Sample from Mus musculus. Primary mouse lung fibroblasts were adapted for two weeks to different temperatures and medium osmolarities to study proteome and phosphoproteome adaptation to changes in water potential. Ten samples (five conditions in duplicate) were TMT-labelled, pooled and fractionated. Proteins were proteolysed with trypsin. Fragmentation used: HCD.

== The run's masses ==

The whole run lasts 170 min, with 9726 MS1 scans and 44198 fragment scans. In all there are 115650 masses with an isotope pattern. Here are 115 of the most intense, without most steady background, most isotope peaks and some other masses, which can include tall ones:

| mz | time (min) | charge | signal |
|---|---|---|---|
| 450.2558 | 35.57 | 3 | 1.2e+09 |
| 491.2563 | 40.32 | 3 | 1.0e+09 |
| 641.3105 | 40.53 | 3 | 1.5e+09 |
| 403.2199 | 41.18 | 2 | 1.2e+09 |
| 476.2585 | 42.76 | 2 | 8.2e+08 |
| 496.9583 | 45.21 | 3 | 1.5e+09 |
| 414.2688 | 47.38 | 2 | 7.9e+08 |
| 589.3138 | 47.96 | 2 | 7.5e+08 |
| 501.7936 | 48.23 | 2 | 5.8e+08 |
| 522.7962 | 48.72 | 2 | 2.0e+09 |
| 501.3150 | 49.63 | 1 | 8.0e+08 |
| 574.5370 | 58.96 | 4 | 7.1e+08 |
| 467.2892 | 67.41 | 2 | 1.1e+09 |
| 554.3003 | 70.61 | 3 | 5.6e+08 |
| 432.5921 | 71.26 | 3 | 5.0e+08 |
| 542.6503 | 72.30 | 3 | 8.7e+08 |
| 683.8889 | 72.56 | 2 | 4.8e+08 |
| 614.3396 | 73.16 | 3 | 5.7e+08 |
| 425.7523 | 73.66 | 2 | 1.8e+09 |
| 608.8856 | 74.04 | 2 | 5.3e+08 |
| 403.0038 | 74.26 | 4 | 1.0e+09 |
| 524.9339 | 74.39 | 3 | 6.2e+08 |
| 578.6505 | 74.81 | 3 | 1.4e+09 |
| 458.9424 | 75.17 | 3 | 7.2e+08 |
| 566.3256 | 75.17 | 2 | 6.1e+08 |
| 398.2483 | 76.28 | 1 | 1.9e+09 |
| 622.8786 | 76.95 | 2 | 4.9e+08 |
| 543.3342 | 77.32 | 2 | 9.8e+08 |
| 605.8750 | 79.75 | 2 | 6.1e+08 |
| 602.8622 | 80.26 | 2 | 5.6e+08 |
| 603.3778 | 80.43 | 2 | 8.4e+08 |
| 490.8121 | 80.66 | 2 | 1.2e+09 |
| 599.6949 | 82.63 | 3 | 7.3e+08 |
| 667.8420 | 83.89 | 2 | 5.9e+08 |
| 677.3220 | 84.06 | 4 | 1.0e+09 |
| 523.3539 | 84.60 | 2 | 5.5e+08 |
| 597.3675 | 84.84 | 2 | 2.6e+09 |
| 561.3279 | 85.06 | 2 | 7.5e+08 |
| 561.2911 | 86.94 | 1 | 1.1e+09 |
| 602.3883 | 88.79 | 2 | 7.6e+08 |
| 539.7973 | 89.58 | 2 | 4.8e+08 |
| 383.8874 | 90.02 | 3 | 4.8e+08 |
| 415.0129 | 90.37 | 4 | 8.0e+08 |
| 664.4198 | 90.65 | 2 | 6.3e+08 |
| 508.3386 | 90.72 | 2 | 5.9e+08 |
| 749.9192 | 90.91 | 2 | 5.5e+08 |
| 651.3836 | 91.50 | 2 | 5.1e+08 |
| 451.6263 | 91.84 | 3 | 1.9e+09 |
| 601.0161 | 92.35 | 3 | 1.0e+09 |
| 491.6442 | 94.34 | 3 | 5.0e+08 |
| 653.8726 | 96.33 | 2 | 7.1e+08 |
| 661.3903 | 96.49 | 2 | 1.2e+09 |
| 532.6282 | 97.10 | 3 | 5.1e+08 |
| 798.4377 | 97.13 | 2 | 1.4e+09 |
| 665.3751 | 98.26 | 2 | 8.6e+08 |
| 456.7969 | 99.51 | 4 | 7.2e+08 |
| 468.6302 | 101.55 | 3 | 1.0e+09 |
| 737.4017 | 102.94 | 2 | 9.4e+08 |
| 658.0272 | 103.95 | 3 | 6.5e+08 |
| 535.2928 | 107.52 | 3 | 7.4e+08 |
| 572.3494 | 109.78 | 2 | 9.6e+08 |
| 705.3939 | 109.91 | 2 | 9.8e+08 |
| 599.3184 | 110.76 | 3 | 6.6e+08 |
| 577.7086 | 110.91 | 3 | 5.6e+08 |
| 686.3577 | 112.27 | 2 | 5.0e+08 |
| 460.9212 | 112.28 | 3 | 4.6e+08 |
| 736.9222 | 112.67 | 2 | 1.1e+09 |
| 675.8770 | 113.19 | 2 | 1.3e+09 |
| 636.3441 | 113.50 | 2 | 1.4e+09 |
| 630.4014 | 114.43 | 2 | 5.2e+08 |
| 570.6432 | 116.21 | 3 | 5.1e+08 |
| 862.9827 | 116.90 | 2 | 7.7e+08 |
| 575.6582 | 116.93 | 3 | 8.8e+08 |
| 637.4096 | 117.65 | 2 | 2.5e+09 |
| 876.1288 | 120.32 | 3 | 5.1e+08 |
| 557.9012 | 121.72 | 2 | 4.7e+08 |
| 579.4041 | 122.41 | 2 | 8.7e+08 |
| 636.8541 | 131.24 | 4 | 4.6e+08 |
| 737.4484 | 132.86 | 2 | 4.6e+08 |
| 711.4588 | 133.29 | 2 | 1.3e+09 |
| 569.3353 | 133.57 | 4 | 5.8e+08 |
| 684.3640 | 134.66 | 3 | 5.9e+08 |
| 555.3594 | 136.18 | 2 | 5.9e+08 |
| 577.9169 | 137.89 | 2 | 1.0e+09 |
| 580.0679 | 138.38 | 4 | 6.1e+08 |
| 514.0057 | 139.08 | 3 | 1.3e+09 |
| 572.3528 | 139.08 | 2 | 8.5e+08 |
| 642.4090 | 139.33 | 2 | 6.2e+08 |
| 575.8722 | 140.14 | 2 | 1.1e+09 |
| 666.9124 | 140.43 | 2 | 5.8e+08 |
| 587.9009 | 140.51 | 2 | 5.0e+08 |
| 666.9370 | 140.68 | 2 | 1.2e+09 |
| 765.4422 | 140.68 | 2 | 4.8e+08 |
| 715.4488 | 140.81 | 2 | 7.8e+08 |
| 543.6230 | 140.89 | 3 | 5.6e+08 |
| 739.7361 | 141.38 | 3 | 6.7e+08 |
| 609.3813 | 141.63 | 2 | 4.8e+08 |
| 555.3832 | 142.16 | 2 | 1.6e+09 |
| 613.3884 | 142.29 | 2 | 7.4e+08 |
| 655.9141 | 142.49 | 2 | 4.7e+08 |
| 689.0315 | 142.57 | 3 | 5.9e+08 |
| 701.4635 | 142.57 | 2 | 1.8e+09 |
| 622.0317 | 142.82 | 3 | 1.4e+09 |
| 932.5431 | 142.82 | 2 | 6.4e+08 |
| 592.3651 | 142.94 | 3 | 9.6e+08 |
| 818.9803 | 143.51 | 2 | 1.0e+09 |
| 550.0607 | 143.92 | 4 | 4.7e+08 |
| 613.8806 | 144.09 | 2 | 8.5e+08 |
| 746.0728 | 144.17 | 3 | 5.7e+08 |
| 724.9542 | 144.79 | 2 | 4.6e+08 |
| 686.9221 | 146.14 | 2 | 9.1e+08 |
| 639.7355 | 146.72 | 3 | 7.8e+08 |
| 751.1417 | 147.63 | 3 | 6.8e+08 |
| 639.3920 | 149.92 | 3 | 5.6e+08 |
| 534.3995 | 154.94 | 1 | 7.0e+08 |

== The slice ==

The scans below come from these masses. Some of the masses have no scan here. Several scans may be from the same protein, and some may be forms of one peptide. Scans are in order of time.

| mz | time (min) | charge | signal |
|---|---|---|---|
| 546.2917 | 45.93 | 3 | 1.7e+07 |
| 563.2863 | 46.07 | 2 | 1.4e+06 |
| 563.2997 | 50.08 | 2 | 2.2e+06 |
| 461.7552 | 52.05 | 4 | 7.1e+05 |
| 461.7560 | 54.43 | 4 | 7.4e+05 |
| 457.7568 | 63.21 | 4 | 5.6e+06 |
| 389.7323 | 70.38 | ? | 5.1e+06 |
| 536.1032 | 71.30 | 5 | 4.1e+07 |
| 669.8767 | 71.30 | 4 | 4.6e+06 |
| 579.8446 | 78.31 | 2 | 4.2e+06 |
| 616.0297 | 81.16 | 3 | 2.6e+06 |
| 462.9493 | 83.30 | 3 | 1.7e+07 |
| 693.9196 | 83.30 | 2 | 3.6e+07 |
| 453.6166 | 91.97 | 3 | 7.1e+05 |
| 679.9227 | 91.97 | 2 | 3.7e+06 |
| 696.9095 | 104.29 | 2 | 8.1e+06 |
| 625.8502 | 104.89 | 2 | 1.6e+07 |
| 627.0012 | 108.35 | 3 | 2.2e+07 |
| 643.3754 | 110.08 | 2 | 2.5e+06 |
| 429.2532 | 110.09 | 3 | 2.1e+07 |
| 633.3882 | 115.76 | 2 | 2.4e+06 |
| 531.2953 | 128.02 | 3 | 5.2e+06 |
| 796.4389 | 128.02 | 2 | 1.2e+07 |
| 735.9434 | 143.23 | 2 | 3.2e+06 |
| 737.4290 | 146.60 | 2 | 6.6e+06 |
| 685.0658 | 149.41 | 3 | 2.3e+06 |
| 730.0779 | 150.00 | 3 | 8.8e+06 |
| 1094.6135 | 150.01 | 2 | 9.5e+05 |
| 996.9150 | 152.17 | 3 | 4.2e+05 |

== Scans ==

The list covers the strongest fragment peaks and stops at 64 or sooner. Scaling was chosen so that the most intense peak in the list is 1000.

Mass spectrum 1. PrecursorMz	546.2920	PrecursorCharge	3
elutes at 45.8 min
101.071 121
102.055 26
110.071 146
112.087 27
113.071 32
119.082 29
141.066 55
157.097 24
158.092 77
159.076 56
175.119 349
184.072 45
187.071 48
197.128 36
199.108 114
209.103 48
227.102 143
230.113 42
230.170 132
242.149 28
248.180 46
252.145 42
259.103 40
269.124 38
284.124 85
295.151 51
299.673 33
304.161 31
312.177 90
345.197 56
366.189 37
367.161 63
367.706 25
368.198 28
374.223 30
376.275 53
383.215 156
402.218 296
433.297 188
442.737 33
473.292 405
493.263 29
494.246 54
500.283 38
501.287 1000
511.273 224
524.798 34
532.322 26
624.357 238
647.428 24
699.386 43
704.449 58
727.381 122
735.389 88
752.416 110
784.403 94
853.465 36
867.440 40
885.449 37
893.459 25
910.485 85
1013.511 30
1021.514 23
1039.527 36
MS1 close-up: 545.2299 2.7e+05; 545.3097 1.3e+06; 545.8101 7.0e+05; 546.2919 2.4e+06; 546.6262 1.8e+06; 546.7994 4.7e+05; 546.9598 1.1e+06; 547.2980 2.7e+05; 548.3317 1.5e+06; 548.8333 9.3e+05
Proposed peptide: (+229.16)-DGVPEGTQLQAHR
Probability correct: 99%
Also possible: none close
Source protein: Y-box-binding protein 3 (Ybx3, Q9JKB3)
Explained peaks: b3+ (501.287), a3+ (473.292), y1+ (175.119), b2+ (402.218), y5+ (624.357), y4+ (511.273), y3+ (383.215), imm. H (110.071), internal PE (227.102), tag ion (230.170), b5+ (727.381), imm. Q (101.071), internal PE-CO (199.108), y6+ (752.416), b6+ (784.403), y2+ (312.177), y6-NH3+ (735.389), y8+ (910.485), internal PEG (284.124), y1-NH3+ (158.092), internal GT (159.076), b1+ (345.197), internal GT-H2O (141.066), y4-NH3+ (494.246), y2-NH3+ (295.151), internal AH (209.103), internal EG (187.071), a5+ (699.386), internal TQ (230.113), b7-H2O+ (867.440), y3-NH3+ (366.189), b7+ (885.449), y9+ (1039.527), internal VP (197.128), y7+ (853.465), a2+ (374.223), b8+ (1013.511), y4-H2O+ (493.263), internal QL (242.149), y6-NH3++ (368.198), imm. R-NH3 (112.087), imm. E (102.055), y8-NH3+ (893.459), internal GV (157.097), y9-H2O+ (1021.514)

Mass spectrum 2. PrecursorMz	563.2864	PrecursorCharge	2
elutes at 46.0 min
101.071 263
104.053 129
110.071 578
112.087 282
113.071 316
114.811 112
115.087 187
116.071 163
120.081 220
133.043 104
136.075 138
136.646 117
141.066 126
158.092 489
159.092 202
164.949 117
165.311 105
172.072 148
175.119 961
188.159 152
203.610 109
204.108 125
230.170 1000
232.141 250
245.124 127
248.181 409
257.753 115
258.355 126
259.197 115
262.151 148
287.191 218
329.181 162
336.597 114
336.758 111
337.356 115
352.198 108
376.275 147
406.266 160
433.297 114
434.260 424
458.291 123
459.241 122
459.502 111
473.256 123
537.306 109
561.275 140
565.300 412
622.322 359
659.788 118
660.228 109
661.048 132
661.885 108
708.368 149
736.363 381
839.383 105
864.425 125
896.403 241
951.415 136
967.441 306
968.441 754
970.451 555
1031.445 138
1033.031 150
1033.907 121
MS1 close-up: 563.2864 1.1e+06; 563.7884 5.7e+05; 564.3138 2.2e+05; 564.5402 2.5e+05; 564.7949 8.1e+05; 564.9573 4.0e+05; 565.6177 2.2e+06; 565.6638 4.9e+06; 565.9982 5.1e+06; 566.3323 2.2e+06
Proposed peptide: (+229.16)-GFMGNQSR
Probability correct: 99%
Also possible: none close
Source protein: DnaJ homolog subfamily A member 2 (Dnaja2, Q9QYJ0)
Explained peaks: tag ion (230.170), y1+ (175.119), y1-NH3+ (158.092), b2+ (434.260), b3+ (565.300), b5+ (736.363), b4+ (622.322), imm. R-NH3 (112.087), imm. Q (101.071), imm. F (120.081), b1+ (287.191), a2+ (406.266), a5+ (708.368), y2+ (262.151), y5+ (561.275), imm. M (104.053), y2-NH3+ (245.124), b6+ (864.425), a1+ (259.197), a3+ (537.306), y7+ (839.383)

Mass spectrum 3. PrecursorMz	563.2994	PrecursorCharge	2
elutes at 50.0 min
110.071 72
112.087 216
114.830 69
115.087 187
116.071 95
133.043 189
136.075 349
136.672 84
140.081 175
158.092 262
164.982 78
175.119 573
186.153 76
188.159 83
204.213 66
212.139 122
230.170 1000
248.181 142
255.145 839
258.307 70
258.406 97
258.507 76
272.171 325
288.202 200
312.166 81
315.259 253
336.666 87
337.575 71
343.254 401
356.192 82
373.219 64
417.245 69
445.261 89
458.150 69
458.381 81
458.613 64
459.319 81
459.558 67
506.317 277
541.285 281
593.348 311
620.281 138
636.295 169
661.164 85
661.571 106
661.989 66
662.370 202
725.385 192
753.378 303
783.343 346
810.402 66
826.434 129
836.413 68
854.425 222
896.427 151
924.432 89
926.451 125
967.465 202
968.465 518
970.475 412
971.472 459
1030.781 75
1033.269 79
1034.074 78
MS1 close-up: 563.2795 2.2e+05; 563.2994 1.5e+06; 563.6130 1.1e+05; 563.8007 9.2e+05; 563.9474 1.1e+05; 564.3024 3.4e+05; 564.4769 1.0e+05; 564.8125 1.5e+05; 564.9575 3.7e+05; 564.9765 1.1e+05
Proposed peptide: (+229.16)-LYSC(+57.02)TPR
Probability correct: 99%
Also possible: none close
Source protein: Platelet-derived growth factor C (Pdgfc, Q8CI19)
Explained peaks: tag ion (230.170), y2-NH3+ (255.145), y1+ (175.119), b1+ (343.254), imm. Y (136.075), y6+ (783.343), y2+ (272.171), b3+ (593.348), b4+ (753.378), b2+ (506.317), y1-NH3+ (158.092), a1+ (315.259), b5+ (854.425), imm. R-NH3 (112.087), a4+ (725.385), imm. C(cam) (133.043), y5+ (620.281), a5+ (826.434), y3-NH3+ (356.192), b5-H2O+ (836.413), y3+ (373.219)

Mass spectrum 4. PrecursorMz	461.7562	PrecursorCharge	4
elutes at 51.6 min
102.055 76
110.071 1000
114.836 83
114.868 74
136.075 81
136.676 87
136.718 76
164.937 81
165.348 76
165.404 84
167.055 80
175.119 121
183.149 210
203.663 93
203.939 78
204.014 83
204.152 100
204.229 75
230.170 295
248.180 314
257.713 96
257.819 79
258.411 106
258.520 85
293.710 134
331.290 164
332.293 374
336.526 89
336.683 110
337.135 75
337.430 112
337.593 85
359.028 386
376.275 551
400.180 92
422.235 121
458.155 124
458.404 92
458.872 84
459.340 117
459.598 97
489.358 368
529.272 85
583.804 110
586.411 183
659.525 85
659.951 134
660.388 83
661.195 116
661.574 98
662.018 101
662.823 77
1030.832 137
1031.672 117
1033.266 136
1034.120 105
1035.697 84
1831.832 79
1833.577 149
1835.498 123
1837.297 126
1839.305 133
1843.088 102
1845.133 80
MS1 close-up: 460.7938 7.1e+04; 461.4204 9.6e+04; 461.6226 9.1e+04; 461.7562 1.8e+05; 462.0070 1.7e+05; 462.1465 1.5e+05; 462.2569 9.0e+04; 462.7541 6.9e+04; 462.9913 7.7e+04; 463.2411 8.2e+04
Proposed peptide: (+229.16)-RRGEDM(+15.99)MHPLK(+229.16)
Probability correct: 50%
Also possible: (+229.16)-RRGEDMM(+15.99)HPLK(+229.16) 35%
Too few site-determining ions to place the modification firmly.
Source protein: DnaJ homolog subfamily A member 2 (Dnaja2, Q9QYJ0)
Explained peaks for the first candidate: imm. H (110.071), y1+ (376.275), y2+ (489.358), tag ion (230.170), y3+ (586.411), y3++ (293.710), b5++ (422.235), imm. E (102.055)

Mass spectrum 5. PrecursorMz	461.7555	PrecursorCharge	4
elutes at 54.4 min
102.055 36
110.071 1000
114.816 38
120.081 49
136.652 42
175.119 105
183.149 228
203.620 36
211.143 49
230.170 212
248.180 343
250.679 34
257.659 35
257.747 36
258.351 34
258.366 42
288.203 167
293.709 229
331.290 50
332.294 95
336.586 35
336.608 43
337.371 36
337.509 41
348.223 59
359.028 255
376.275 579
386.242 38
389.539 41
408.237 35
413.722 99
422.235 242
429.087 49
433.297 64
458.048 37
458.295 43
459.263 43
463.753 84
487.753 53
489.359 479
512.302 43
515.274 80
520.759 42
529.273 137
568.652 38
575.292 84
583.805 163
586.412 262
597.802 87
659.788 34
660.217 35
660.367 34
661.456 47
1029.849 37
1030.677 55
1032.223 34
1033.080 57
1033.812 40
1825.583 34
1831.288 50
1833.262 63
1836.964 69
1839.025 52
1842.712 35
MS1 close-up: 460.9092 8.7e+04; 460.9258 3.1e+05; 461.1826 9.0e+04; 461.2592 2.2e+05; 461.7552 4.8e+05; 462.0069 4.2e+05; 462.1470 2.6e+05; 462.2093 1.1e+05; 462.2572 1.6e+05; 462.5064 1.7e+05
Proposed peptide: (+229.16)-RRGEDMM(+15.99)HPLK(+229.16)
Probability correct: 90%
Also possible: (+229.16)-RRGEDM(+15.99)MHPLK(+229.16) 5%
Too few site-determining ions to place the modification firmly.
Source protein: DnaJ homolog subfamily A member 2 (Dnaja2, Q9QYJ0)
Explained peaks for the first candidate: imm. H (110.071), y1+ (376.275), y2+ (489.359), y3+ (586.412), b5++ (422.235), y3++ (293.709), internal PL-CO (183.149), tag ion (230.170), b5-NH3++ (413.722), b6++ (487.753), internal PL (211.143), imm. E (102.055)

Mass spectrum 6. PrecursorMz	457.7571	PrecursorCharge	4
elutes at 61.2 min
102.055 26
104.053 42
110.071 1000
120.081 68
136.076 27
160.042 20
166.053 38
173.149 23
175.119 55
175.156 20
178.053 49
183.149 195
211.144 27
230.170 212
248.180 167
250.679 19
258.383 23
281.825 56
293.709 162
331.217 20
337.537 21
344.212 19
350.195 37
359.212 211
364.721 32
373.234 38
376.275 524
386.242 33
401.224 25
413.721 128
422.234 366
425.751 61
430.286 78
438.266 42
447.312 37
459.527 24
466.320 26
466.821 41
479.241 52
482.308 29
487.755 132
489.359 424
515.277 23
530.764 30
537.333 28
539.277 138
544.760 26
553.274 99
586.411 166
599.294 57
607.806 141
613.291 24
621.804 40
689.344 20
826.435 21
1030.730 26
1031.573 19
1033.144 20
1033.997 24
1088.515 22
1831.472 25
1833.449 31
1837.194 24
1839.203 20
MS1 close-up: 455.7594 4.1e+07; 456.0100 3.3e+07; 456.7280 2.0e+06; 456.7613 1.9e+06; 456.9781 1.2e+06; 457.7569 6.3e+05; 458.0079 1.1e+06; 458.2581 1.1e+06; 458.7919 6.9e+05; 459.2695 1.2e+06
Relative to scan 5, this peptide measures about 15.99 Da lighter. Shared peaks include scan 5's b5++, b6++, y1+, y2+, y3+ and y3++.
Proposed peptide: (+229.16)-RRGEDMMHPLK(+229.16)
Probability correct: 99%
Also possible: none close
Source protein: DnaJ homolog subfamily A member 2 (Dnaja2, Q9QYJ0)
Explained peaks: imm. H (110.071), y1+ (376.275), y2+ (489.359), b5++ (422.234), tag ion (230.170), internal PL-CO (183.149), y3+ (586.411), y3++ (293.709), b6++ (487.755), b5-NH3++ (413.721), b7++ (553.274), b5+++ (281.825), b6-NH3++ (479.241), imm. M (104.053), b8++ (621.804), b4++ (364.721), internal PL (211.144), b7-NH3++ (544.760), imm. E (102.055), b8-NH3++ (613.291), b7-NH3+ (1088.515), b5-NH3+ (826.435)

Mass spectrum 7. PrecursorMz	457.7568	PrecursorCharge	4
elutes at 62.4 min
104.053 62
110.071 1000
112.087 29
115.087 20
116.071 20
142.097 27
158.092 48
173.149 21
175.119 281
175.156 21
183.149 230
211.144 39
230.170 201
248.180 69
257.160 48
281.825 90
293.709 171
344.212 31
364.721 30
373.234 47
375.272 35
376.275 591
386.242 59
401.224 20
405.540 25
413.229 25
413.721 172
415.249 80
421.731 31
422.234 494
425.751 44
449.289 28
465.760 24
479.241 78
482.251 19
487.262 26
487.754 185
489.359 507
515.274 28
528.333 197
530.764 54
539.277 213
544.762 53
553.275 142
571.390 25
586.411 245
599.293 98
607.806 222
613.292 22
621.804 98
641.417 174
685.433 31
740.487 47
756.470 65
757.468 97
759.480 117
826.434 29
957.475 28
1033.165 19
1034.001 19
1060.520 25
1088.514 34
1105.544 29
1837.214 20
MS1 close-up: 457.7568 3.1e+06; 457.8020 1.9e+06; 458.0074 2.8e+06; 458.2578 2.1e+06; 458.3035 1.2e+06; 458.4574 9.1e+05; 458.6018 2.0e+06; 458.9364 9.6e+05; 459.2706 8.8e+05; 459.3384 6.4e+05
Same precursor as scan 6. Recurring here: that scan's b5+++, b6++, b7++, b8++, y1+, y2+, y3+ and y3++.
Proposed peptide: (+229.16)-RRGEDMMHPLK(+229.16)
Probability correct: 99%
Also possible: none close
Source protein: DnaJ homolog subfamily A member 2 (Dnaja2, Q9QYJ0)
Explained peaks: imm. H (110.071), y1+ (376.275), y2+ (489.359), b5++ (422.234), y3+ (586.411), internal PL-CO (183.149), tag ion (230.170), b6++ (487.754), b5-NH3++ (413.721), y3++ (293.709), b7++ (553.275), b8++ (621.804), b5+++ (281.825), b6-NH3++ (479.241), imm. M (104.053), b7-NH3++ (544.762), internal PL (211.144), b7-NH3+ (1088.514), b4++ (364.721), b7+ (1105.544), b5-NH3+ (826.434), imm. R-NH3 (112.087), b6-NH3+ (957.475), b5-H2O++ (413.229), b8-NH3++ (613.292)

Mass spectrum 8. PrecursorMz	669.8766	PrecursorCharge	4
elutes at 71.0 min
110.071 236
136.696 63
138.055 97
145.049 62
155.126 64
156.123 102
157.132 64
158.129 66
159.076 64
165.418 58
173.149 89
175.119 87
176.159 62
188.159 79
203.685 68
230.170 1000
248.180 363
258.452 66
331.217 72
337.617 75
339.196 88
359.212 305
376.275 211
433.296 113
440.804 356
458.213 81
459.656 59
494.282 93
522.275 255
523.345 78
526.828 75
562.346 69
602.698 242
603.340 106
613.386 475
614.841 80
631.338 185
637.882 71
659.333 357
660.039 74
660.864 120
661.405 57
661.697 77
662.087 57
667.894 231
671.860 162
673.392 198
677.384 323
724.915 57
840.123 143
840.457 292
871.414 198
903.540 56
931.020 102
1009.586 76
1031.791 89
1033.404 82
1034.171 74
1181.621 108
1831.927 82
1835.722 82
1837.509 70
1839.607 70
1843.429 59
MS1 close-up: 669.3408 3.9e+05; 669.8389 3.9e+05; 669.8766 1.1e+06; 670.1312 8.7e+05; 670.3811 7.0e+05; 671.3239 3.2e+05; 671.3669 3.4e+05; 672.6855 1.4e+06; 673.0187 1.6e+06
Proposed peptide: (+229.16)-EYHPDK(+229.16)NPNAGDK(+229.16)FK(+229.16)
Probability correct: 99%
Also possible: none close
Source protein: DnaJ homolog subfamily A member 2 (Dnaja2, Q9QYJ0)
Explained peaks: tag ion (230.170), b3+ (659.333), y3++ (440.804), internal GDK(+229.16)F (677.384), b1+ (359.212), b2+ (522.275), y10+++ (602.698), imm. H (110.071), y8++ (667.894), y1+ (376.275), b5+ (871.414), y12+++ (673.392), a3+ (631.338), b7++ (671.860), a2+ (494.282), b6++ (614.841), y2+ (523.345), y12++ (1009.586), y5++ (526.828), a1+ (331.217), y6++ (562.346), y9++ (724.915), y10++ (903.540)

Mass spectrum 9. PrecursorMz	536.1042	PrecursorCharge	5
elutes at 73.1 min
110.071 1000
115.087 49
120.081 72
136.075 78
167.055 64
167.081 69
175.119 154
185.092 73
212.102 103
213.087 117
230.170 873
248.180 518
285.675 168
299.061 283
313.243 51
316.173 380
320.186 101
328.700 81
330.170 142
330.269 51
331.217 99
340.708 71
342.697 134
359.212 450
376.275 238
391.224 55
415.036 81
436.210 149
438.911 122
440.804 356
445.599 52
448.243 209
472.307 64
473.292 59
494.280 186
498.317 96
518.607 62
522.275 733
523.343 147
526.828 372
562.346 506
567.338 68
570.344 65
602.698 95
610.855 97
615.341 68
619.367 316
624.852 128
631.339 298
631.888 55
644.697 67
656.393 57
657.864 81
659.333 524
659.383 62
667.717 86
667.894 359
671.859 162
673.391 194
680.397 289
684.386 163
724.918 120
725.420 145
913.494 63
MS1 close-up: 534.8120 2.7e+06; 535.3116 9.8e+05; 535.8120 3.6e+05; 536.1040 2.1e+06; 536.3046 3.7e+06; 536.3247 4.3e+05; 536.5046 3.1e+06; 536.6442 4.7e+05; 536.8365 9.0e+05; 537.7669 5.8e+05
Same neutral mass as scan 8, in a different charge state, but 2 min later. Recurring here: scan 8's y2+, y3++, y5++, y6++, y8++, y9++, y10+++ and y12+++.
Proposed peptide: (+229.16)-EYHPDK(+229.16)NPNAGDK(+229.16)FK(+229.16)
Probability correct: 99%
Also possible: none close
Source protein: DnaJ homolog subfamily A member 2 (Dnaja2, Q9QYJ0)
Explained peaks: imm. H (110.071), tag ion (230.170), b2+ (522.275), b3+ (659.333), y6++ (562.346), b1+ (359.212), y5++ (526.828), y8++ (667.894), y3++ (440.804), y7++ (619.367), a3+ (631.339), y1+ (376.275), b7+++ (448.243), y12+++ (673.391), a2+ (494.280), internal PDK(+229.16)N (684.386), b7++ (671.859), b5++ (436.210), y2+ (523.343), y9++ isotope (725.420), b3++ (330.170), y9++ (724.918), internal PD (213.087), internal NP (212.102), a1+ (331.217), y7-NH3++ (610.855), y4++ (498.317), y10+++ (602.698), imm. Y (136.075), internal PD-CO (185.092), imm. F (120.081), internal PDK(+229.16) (570.344), internal K(+229.16)N (472.307), b9+++ (518.607), y8-NH3++ (659.383), internal DK(+229.16) (473.292), y8+++ (445.599)

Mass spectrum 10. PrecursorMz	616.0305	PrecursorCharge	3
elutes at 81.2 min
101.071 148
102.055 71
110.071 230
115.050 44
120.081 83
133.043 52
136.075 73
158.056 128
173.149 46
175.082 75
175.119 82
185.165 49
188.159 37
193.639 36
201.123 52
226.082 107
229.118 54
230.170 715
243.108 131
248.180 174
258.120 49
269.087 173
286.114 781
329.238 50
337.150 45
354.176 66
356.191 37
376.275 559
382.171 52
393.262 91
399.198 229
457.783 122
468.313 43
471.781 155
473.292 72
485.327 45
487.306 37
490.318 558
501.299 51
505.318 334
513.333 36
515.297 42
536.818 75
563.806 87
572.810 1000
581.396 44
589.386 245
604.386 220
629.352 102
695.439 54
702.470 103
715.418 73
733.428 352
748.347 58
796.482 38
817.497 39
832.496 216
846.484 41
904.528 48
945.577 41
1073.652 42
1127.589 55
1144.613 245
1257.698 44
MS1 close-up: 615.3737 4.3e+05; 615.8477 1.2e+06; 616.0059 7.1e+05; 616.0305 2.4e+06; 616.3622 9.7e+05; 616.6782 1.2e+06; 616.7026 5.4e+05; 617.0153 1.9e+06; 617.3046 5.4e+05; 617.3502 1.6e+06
Proposed peptide: (+229.16)-RVLNTESDLVNK(+229.16)
Probability correct: 99%
Also possible: none close
Source protein: Sulfhydryl oxidase 1 (Qsox1, Q8BND5)
Explained peaks: b8++ (572.810), tag ion (230.170), y1+ (376.275), y2+ (490.318), b8+ (1144.613), y3+ (589.386), b6++ (471.781), y4+ (702.470), b9++ (629.352), b8-H2O++ (563.806), y2-NH3+ (473.292), imm. E (102.055), b8-NH3+ (1127.589), b4-NH3+ (695.439), y6+ (904.528), b9+ (1257.698), b3-NH3+ (581.396), b2-NH3+ (468.313), b7++ (515.297), y5+ (817.497), b5-NH3+ (796.482), b1++ (193.639)

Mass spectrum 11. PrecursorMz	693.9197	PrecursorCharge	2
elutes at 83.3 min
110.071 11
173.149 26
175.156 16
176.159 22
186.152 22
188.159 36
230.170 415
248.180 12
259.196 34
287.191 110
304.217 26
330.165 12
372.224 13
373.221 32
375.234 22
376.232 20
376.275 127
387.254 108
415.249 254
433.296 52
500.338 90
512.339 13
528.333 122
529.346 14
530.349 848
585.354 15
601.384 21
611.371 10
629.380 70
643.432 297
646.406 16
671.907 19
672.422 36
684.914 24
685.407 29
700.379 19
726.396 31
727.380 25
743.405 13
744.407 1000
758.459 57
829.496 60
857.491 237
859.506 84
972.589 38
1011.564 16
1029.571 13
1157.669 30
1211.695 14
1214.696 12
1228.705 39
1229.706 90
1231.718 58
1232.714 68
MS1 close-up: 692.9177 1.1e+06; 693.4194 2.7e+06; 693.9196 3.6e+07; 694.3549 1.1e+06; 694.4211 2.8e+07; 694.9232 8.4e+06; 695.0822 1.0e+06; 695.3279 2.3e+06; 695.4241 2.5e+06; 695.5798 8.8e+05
Proposed peptide: (+229.16)-GQLTDIPGK(+229.16)
Probability correct: 99%
Also possible: none close
Source protein: Lysophospholipid acyltransferase 5 (Lpcat3, Q91V01)
Explained peaks: b5+ (744.407), y3+ (530.349), tag ion (230.170), y4+ (643.432), b2+ (415.249), b6+ (857.491), y1+ (376.275), b3+ (528.333), b1+ (287.191), a2+ (387.254), a3+ (500.338), y6+ (859.506), b4+ (629.380), a6+ (829.496), y5+ (758.459), y2+ (433.296), y7+ (972.589), a1+ (259.196), b5-H2O+ (726.396), parent-NH3++ (685.407), b5-NH3+ (727.380), parent-H2O++ (684.914), a4+ (601.384), b8+ (1011.564), y3-H2O+ (512.339), internal LTD (330.165), b4-H2O+ (611.371)

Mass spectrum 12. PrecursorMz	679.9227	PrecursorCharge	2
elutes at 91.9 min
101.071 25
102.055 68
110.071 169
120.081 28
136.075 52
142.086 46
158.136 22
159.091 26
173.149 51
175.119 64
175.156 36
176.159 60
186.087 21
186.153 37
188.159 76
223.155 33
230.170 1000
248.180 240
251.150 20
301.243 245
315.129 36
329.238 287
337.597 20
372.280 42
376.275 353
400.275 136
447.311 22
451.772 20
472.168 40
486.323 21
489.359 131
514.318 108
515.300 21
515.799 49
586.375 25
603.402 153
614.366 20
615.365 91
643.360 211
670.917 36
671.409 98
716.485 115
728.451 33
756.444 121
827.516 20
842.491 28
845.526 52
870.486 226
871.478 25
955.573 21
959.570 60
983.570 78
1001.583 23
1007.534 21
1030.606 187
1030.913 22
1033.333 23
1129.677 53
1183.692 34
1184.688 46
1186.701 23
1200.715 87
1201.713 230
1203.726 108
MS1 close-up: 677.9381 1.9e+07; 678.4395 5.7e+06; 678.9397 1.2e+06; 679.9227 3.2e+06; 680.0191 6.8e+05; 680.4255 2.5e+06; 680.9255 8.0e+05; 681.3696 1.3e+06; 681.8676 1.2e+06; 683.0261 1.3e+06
Proposed peptide: (+229.16)-VANELNIK(+229.16)
Probability correct: 99%
Also possible: none close
Source protein: Solute carrier family 66 member 2 (Slc66a2, Q80XM9)
Explained peaks: tag ion (230.170), y1+ (376.275), b1+ (329.238), a1+ (301.243), b6+ (870.486), b4+ (643.360), y7+ (1030.606), y3+ (603.402), b2+ (400.275), y2+ (489.359), b5+ (756.444), y4+ (716.485), b3+ (514.318), parent-NH3++ (671.409), a4+ (615.365), b7+ (983.570), imm. E (102.055), y6+ (959.570), y5+ (845.526), a2+ (372.280), internal ANE (315.129), parent-H2O++ (670.917), a5+ (728.451), a6+ (842.491), y3-NH3+ (586.375), internal AN (186.087), a3+ (486.323), a7+ (955.573), y5-H2O+ (827.516)

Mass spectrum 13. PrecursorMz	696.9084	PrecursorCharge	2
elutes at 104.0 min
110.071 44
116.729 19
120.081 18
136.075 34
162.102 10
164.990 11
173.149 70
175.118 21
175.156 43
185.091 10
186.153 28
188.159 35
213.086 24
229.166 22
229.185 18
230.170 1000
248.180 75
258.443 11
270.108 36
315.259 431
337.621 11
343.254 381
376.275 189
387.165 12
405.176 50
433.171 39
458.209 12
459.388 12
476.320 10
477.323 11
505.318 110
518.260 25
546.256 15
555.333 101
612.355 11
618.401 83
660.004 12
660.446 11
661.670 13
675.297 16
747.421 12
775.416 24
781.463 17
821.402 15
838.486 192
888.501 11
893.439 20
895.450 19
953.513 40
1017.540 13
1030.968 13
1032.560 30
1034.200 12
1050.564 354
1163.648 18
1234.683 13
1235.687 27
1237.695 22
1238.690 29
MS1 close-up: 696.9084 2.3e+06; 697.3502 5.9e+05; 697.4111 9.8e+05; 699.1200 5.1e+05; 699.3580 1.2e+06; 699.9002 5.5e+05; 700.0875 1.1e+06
Proposed peptide: (+229.16)-IPDGYLEK(+229.16)
Probability correct: 99%
Also possible: none close
Source protein: Cyclin-dependent kinase 17 (Cdk17, Q8K0D0)
Explained peaks: tag ion (230.170), a1+ (315.259), b1+ (343.254), y7+ (1050.564), y5+ (838.486), y1+ (376.275), y2+ (505.318), b3+ (555.333), y3+ (618.401), y6+ (953.513), internal PDGY (433.171), internal PDG (270.108), imm. Y (136.075), y7-H2O+ (1032.560), internal PD (213.086), b5+ (775.416), y4+ (781.463), internal PDGYLE (675.297), internal PDGYL (546.256), b7+ (1017.540), a5+ (747.421), b4+ (612.355), b6+ (888.501), internal PD-CO (185.091)

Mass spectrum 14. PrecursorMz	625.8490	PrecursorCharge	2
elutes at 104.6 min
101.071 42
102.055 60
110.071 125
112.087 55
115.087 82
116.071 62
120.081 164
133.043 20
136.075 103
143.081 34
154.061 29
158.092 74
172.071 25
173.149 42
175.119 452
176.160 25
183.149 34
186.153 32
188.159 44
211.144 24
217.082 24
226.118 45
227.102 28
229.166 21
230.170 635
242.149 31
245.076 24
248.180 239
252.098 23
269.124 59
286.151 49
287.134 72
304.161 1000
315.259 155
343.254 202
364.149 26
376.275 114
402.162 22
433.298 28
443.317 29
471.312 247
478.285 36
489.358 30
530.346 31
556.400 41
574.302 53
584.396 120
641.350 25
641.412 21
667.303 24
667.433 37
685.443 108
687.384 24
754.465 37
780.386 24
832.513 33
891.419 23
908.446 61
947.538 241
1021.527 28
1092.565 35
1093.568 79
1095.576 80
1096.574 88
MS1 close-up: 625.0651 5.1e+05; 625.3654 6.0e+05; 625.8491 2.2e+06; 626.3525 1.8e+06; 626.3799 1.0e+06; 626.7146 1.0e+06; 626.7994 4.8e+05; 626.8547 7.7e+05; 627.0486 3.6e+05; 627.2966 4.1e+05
Proposed peptide: (+229.16)-IQLTFDER
Probability correct: 99%
Also possible: none close
Source protein: Platelet-derived growth factor C (Pdgfc, Q8CI19)
Explained peaks: y2+ (304.161), tag ion (230.170), y1+ (175.119), b2+ (471.312), b6+ (947.538), b1+ (343.254), imm. F (120.081), a1+ (315.259), b3+ (584.396), b4+ (685.443), y1-NH3+ (158.092), y2-NH3+ (287.134), y7+ (908.446), imm. E (102.055), imm. R-NH3 (112.087), y2-H2O+ (286.151), imm. Q (101.071), a3+ (556.400), b4-H2O+ (667.433), b5+ (832.513), internal QL (242.149), a2+ (443.317), internal TFD (364.149), internal DE-CO (217.082), y5+ (667.303), y6+ (780.386), internal DE (245.076), y7-NH3+ (891.419), y3-NH3+ (402.162)

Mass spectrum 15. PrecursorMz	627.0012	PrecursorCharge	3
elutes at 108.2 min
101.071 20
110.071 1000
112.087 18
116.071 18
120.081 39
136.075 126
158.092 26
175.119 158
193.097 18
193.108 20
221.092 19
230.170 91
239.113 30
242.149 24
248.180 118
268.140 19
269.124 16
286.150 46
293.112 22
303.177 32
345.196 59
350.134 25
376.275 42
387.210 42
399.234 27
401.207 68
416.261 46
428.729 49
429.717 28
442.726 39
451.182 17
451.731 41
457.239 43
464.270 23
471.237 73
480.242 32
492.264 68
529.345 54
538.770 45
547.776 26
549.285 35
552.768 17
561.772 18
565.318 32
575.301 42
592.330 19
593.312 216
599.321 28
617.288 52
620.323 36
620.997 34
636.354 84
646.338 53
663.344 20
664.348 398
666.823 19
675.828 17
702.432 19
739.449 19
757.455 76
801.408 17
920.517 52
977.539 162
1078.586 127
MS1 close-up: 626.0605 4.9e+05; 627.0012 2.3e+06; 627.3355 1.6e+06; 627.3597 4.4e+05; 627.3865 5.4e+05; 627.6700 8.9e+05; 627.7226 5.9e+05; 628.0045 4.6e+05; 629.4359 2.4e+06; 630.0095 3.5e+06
Proposed peptide: (+229.16)-DFTAHTGYEVLLQR
Probability correct: 99%
Also possible: none close
Source protein: Proline-serine-threonine phosphatase-interacting protein 1 (Pstpip1, P97814)
Explained peaks: imm. H (110.071), b4+ (664.348), b3+ (593.312), y8+ (977.539), y1+ (175.119), y9+ (1078.586), imm. Y (136.075), tag ion (230.170), a4+ (636.354), y6+ (757.455), b7-H2O++ (471.237), b5++ (401.207), b2+ (492.264), b1+ (345.196), y4+ (529.345), b4-H2O+ (646.338), b9-H2O++ (617.288), y7+ (920.517), y3+ (416.261), y2-NH3+ (286.150), b3-H2O+ (575.301), b6++ (451.731), imm. F (120.081), b6-H2O++ (442.726), parent-H2O+++ (620.997), y2+ (303.177), a3+ (565.318), b7++ (480.242), internal HT (239.113), y10-H2O++ (599.321), y3-NH3+ (399.234), y1-NH3+ (158.092), internal GYE (350.134), internal LQ (242.149), a2+ (464.270), internal YE (293.112), imm. Q (101.071), b10-H2O++ (666.823), y6-H2O+ (739.449), internal GY (221.092), imm. R-NH3 (112.087), internal GY-CO (193.097), b8++ (561.772), internal TGYE (451.182), b8-H2O++ (552.768), b5+ (801.408), b10++ (675.828)

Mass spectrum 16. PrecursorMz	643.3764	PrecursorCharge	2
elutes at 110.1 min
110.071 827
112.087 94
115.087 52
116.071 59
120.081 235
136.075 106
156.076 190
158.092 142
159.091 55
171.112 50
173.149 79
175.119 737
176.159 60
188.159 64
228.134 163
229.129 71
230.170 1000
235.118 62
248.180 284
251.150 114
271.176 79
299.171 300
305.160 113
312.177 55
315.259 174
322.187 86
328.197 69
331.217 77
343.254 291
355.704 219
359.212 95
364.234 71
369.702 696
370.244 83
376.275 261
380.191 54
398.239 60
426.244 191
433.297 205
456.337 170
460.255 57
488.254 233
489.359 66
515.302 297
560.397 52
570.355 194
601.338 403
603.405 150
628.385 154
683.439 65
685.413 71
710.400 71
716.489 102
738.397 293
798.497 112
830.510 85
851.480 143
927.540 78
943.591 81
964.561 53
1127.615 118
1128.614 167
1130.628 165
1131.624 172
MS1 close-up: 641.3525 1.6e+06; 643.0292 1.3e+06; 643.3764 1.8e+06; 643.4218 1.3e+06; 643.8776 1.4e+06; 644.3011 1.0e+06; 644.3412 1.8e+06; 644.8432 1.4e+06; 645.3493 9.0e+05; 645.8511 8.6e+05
Proposed peptide: (+229.16)-EELHLIFR
Probability correct: 99%
Also possible: none close
Source protein: Cyclin-dependent kinase 18 (Cdk18, Q04899)
Explained peaks: tag ion (230.170), imm. H (110.071), y1+ (175.119), b4++ (369.702), b3+ (601.338), b4+ (738.397), imm. F (120.081), b2+ (488.254), b5++ (426.244), b5+ (851.480), y1-NH3+ (158.092), internal LH (251.150), y2-NH3+ (305.160), y6+ (798.497), b1+ (359.212), imm. R-NH3 (112.087), y2+ (322.187), y7+ (927.540), a1+ (331.217), a4+ (710.400), internal LHL (364.234), y5+ (685.413), a2+ (460.255), internal ELH (380.191), b6+ (964.561)
Likely interfering peptide: (+229.16)-IIFLHGK(+229.16) [z=2] - y1+ (376.275), y2+ (433.297), b2+ (456.337), y3+ (570.355), b3+ (603.405), y4+ (683.439), b4+ (716.489), y5+ (830.510), y6+ (943.591)

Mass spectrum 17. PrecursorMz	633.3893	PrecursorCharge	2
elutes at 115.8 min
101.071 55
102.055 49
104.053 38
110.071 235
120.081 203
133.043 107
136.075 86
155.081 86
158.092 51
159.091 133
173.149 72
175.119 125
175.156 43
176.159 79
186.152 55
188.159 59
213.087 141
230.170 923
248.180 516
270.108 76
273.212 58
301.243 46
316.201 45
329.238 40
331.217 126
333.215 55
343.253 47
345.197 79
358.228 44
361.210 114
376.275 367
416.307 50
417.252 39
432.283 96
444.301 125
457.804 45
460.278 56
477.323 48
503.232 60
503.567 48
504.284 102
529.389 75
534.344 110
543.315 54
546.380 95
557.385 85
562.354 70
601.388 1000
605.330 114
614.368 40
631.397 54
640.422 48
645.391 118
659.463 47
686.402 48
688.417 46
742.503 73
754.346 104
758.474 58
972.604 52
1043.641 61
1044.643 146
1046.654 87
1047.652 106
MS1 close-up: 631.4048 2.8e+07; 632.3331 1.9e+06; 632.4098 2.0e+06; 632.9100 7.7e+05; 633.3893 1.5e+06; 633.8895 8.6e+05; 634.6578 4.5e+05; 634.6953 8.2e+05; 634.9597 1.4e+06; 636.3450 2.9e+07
Proposed peptide: (+229.16)-MVM(+15.99)LGLK(+229.16)
Probability correct: 90%
Also possible: none close
Source protein: Valine--tRNA ligase (Vars1, Q9Z1Q9)
Explained peaks: parent-CH4SO++ (601.388), tag ion (230.170), y1+ (376.275), b1+ (361.210), a2+ (432.283), y3+ (546.380), y5-CH4SO+ (742.503), b2+ (460.278), a1+ (333.215), b3-CH4SO+ (543.315), y4+ (659.463), imm. M (104.053)

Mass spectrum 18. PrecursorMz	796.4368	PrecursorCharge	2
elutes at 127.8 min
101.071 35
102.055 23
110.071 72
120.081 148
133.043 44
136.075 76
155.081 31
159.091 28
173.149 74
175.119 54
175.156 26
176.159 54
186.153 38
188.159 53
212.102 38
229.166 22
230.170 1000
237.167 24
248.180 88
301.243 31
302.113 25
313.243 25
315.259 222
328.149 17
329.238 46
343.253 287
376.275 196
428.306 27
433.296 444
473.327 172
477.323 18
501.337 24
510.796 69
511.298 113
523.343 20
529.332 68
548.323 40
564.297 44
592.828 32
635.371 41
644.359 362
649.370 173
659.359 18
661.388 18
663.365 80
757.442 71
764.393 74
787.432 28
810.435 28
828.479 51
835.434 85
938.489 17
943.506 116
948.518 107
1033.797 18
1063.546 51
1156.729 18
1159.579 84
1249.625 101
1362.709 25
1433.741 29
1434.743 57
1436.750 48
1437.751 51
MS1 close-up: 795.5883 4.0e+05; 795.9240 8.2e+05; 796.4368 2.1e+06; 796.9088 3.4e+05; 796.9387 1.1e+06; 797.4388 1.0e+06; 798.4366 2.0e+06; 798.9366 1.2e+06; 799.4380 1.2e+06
Proposed peptide: (+229.16)-IWDLADTDGK(+229.16)
Probability correct: 99%
Also possible: none close
Source protein: Epidermal growth factor receptor substrate 15 (Eps15, P42567)
Explained peaks: tag ion (230.170), y2+ (433.296), b3+ (644.359), b1+ (343.253), a1+ (315.259), y1+ (376.275), y4+ (649.370), b6+ (943.506), y7+ (948.518), y9+ (1249.625), y6+ (835.434), b8+ (1159.579), y5+ (764.393), b4+ (757.442), b2+ (529.332), y8+ (1063.546), b5+ (828.479), y3+ (548.323), imm. W (159.091), parent-H2O++ (787.432), internal WD (302.113), a2+ (501.337)

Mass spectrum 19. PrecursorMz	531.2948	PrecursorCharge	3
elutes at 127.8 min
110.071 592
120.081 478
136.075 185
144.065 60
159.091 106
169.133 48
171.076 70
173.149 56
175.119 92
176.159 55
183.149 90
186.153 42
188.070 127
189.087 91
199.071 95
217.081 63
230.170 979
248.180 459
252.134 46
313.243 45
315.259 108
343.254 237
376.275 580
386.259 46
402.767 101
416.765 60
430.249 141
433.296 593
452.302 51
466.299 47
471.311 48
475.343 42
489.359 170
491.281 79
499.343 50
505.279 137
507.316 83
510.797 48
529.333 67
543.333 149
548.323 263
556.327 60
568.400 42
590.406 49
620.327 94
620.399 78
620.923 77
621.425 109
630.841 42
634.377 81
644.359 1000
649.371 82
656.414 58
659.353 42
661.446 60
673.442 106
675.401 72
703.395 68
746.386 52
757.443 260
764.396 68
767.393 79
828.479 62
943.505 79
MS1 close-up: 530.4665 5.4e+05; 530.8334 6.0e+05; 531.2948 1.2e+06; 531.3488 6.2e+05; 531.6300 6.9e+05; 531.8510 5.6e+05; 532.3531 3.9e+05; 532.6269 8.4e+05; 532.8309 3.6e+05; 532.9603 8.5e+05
Same neutral mass as scan 18, at another charge and at about the same time. Recurring here: scan 18's b4+, b5+, b6+, y1+, y2+, y3+, y4+ and y5+.
Proposed peptide: (+229.16)-IWDLADTDGK(+229.16)
Probability correct: 99%
Also possible: none close
Source protein: Epidermal growth factor receptor substrate 15 (Eps15, P42567)
Explained peaks: b3+ (644.359), tag ion (230.170), y2+ (433.296), y1+ (376.275), y3+ (548.323), b4+ (757.443), b1+ (343.254), a1+ (315.259), imm. W (159.091), y4+ (649.371), b6+ (943.505), y5+ (764.396), b2+ (529.333), b5+ (828.479), y5-H2O+ (746.386)

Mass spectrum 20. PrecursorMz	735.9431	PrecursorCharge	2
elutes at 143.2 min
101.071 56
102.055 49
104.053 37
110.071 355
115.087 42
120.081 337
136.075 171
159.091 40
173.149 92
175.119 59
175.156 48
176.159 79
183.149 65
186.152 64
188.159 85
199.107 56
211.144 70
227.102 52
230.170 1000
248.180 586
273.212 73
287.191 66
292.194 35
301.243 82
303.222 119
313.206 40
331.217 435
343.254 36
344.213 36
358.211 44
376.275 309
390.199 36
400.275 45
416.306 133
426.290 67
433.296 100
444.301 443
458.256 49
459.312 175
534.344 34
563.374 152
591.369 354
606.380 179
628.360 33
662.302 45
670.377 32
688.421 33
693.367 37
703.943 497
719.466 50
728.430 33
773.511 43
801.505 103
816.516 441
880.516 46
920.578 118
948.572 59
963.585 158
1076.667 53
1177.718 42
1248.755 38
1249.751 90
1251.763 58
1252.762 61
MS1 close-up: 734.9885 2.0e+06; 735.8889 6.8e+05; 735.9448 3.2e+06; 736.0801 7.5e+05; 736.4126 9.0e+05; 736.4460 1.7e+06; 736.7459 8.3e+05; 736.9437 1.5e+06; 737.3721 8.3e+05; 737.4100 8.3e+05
Proposed peptide: (+229.16)-TIFPLFM(+15.99)K(+229.16)
Probability correct: 99%
Also possible: none close
Source protein: Beta-catenin-like protein 1 (Ctnnbl1, Q9CWL8)
Explained peaks: tag ion (230.170), parent-CH4SO++ (703.943), b2+ (444.301), y5-CH4SO+ (816.516), b1+ (331.217), b3+ (591.369), imm. F (120.081), y1+ (376.275), y3-CH4SO+ (606.380), y2-CH4SO+ (459.312), y6-CH4SO+ (963.585), a3+ (563.374), a2+ (416.306), a1+ (303.222), a6+ (920.578), b5+ (801.505), b2-H2O+ (426.290), b6+ (948.572), y7-CH4SO+ (1076.667), y4-CH4SO+ (719.466), y5+ (880.516), internal IFP (358.211), a5+ (773.511), imm. M (104.053), b4+ (688.421), y3+ (670.377)

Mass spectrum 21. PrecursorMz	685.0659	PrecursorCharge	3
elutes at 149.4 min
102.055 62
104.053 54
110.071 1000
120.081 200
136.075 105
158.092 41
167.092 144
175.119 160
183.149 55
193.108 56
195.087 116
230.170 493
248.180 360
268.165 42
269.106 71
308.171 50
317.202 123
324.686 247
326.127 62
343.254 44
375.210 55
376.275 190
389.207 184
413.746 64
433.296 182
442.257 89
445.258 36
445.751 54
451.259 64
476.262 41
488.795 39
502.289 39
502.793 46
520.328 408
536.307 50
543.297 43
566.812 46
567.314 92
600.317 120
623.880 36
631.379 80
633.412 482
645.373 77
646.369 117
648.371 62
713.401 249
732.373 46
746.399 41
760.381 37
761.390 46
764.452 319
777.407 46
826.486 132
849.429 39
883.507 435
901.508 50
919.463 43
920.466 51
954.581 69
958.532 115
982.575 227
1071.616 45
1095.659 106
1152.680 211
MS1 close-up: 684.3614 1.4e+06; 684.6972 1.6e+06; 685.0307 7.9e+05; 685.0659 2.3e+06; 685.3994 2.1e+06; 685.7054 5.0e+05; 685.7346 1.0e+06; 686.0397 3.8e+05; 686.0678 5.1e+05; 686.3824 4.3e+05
Proposed peptide: (+229.16)-SPEGLLGVLGHMLSGK(+229.16)
Probability correct: 99%
Also possible: none close
Source protein: Mediator of RNA polymerase II transcription subunit 24 (Med24, Q99K74)
Explained peaks: imm. H (110.071), tag ion (230.170), y4+ (633.412), b7+ (883.507), y3+ (520.328), y5+ (764.452), b5+ (713.401), b8+ (982.575), b10+ (1152.680), y1+ (376.275), y2+ (433.296), internal GH-CO (167.092), b6+ (826.486), b1+ (317.202), b4+ (600.317), internal GH (195.087), y7+ (958.532), b9+ (1095.659), internal PEGLLG (567.314), y6-H2O++ (442.257), b11++ (645.373), internal HM (269.106), a8+ (954.581), y6++ (451.259), imm. E (102.055), internal GHM (326.127), imm. M (104.053), y6+ (901.508), y8++ (536.307), internal LGH (308.171), y8+ (1071.616), b3+ (543.297)

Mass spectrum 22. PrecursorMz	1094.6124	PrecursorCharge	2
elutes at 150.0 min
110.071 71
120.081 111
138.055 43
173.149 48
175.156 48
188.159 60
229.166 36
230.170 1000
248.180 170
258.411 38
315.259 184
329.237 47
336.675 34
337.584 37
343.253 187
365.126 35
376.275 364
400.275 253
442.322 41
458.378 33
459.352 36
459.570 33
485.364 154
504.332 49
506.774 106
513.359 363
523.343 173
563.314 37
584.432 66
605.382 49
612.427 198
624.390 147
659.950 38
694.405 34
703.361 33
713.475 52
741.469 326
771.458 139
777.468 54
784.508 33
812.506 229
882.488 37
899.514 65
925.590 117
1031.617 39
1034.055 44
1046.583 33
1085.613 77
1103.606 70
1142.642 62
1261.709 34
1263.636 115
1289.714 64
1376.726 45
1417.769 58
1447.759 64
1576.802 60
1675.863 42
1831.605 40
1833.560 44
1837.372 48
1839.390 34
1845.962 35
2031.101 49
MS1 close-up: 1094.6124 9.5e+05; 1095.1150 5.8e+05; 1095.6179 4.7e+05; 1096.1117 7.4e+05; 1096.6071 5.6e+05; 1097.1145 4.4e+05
Proposed peptide: (+229.16)-IGLVEALC(+57.02)GFQFTFK(+229.16)
Probability correct: 99%
Also possible: none close
Source protein: DnaJ homolog subfamily A member 2 (Dnaja2, Q9QYJ0)
Explained peaks: tag ion (230.170), y1+ (376.275), b3+ (513.359), b5+ (741.469), b2+ (400.275), b6+ (812.506), b4+ (612.427), b1+ (343.253), a1+ (315.259), y2+ (523.343), a3+ (485.364), y3+ (624.390), y4+ (771.458), b7+ (925.590), y8+ (1263.636), imm. F (120.081), b8+ (1085.613), y7+ (1103.606), a4+ (584.432), y5+ (899.514), b10+ (1289.714), y10+ (1447.759), b9+ (1142.642), y11+ (1576.802), b11+ (1417.769), a5+ (713.475), y9+ (1376.726), y12+ (1675.863), y5-NH3+ (882.488), y14+ (1845.962), internal C(+57.02)GF (365.126), a10+ (1261.709), a6+ (784.508), y6+ (1046.583)

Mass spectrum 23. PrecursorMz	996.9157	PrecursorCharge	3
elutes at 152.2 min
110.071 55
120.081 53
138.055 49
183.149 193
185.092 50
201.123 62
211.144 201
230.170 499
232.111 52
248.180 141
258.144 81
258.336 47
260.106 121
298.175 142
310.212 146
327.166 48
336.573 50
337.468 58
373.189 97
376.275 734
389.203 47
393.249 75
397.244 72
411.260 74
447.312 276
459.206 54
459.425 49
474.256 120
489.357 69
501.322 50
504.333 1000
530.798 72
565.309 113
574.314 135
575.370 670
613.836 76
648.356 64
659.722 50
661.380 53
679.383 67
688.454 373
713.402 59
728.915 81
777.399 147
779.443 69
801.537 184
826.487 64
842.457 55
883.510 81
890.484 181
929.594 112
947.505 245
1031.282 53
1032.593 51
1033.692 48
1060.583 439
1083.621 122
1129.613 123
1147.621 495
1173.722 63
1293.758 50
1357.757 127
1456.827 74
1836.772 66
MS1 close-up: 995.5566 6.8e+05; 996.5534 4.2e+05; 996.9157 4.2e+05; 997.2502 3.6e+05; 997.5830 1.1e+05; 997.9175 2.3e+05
Proposed peptide: (+229.16)-GTLM(+15.99)ELGISPIVTSGLIMQLLAGAK(+229.16) via the M+1 peak
Probability correct: 99%
Also possible: none close
Source protein: Protein transport protein Sec61 subunit alpha isoform 1 (Sec61a1, P61620) (or a close relative)
Explained peaks: y3+ (504.333), y1+ (376.275), y4+ (575.370), tag ion (230.170), b9+ (1147.621), b8+ (1060.583), y5+ (688.454), y2+ (447.312), b7+ (947.505), internal PI (211.144), internal PI-CO (183.149), y6+ (801.537), b6+ (890.484), b5+ (777.399), internal PIV (310.212), internal ISP (298.175), b11+ (1357.757), b9-H2O+ (1129.613), b9-CH4SO+ (1083.621), internal MQ (260.106), y7+ (929.594), internal IMQ (373.189), b7-CH4SO+ (883.510), internal GIS (258.144), b12+ (1456.827), internal ISPI (411.260), internal SPIV (397.244), b6-CH4SO+ (826.487), b4+ (648.356), y9+ (1173.722), internal IS (201.123), b5-CH4SO+ (713.402), internal MQ-CO (232.111), a8+ (1032.593), internal SP (185.092), b3+ (501.322), b11-CH4SO+ (1293.758)

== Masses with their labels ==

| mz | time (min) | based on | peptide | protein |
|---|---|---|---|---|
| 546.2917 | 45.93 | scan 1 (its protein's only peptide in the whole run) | (+229.16)-DGVPEGTQLQAHR | Ybx3 (rests on one peptide) |
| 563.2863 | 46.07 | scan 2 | (+229.16)-GFMGNQSR | Dnaja2 |
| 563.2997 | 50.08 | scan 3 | (+229.16)-LYSC(+57.02)TPR | Pdgfc |
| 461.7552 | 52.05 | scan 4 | (+229.16)-RRGEDM(+15.99)MHPLK(+229.16) (site uncertain) | Dnaja2 |
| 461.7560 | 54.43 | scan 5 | (+229.16)-RRGEDMM(+15.99)HPLK(+229.16) (site uncertain) | Dnaja2 |
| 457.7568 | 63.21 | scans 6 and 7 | (+229.16)-RRGEDMMHPLK(+229.16) | Dnaja2 |
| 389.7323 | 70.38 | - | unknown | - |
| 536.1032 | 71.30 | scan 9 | (+229.16)-EYHPDK(+229.16)NPNAGDK(+229.16)FK(+229.16) | Dnaja2 |
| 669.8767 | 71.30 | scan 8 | (+229.16)-EYHPDK(+229.16)NPNAGDK(+229.16)FK(+229.16) | Dnaja2 |
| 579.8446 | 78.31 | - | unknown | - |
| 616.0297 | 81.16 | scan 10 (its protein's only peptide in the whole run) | (+229.16)-RVLNTESDLVNK(+229.16) | Qsox1 (rests on one peptide) |
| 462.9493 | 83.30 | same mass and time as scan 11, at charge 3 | (+229.16)-GQLTDIPGK(+229.16) | Lpcat3 |
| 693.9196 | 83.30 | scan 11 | (+229.16)-GQLTDIPGK(+229.16) | Lpcat3 |
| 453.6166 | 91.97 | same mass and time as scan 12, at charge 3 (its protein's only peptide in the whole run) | (+229.16)-VANELNIK(+229.16) | Slc66a2 (rests on one peptide) |
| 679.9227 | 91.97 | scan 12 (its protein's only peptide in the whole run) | (+229.16)-VANELNIK(+229.16) | Slc66a2 (rests on one peptide) |
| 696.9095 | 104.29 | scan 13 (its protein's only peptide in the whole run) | (+229.16)-IPDGYLEK(+229.16) | Cdk17 (rests on one peptide) |
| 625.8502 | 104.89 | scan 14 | (+229.16)-IQLTFDER | Pdgfc |
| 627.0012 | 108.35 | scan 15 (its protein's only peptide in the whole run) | (+229.16)-DFTAHTGYEVLLQR | Pstpip1 (rests on one peptide) |
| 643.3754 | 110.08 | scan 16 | (+229.16)-EELHLIFR | Cdk18 |
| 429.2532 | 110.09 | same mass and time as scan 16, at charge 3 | (+229.16)-EELHLIFR | Cdk18 |
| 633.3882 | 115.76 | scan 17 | (+229.16)-MVM(+15.99)LGLK(+229.16) | Vars1 |
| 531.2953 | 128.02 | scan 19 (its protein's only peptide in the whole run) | (+229.16)-IWDLADTDGK(+229.16) | Eps15 (rests on one peptide) |
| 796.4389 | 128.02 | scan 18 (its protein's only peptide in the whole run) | (+229.16)-IWDLADTDGK(+229.16) | Eps15 (rests on one peptide) |
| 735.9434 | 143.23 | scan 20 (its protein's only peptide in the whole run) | (+229.16)-TIFPLFM(+15.99)K(+229.16) | Ctnnbl1 (rests on one peptide) |
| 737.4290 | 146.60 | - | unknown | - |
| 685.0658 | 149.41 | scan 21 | (+229.16)-SPEGLLGVLGHMLSGK(+229.16) | Med24 |
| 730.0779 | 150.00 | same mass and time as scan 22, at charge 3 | (+229.16)-IGLVEALC(+57.02)GFQFTFK(+229.16) | Dnaja2 |
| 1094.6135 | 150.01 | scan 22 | (+229.16)-IGLVEALC(+57.02)GFQFTFK(+229.16) | Dnaja2 |
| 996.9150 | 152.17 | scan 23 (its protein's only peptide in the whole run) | (+229.16)-GTLM(+15.99)ELGISPIVTSGLIMQLLAGAK(+229.16) via the M+1 peak | Sec61a1 (or a close relative) (rests on one peptide) |

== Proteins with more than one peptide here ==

- Scans 2, 4, 5, 6, 7, 8, 9 and 22: 4 peptides of DnaJ homolog subfamily A member 2 (Dnaja2, Q9QYJ0). These scans cover residues 34-48, 98-105, 111-121 and 273-287 of its 412 residues.
- Scans 3 and 14: 2 peptides of Platelet-derived growth factor C (Pdgfc, Q8CI19). These scans cover residues 86-93 and 247-253 of its 345 residues.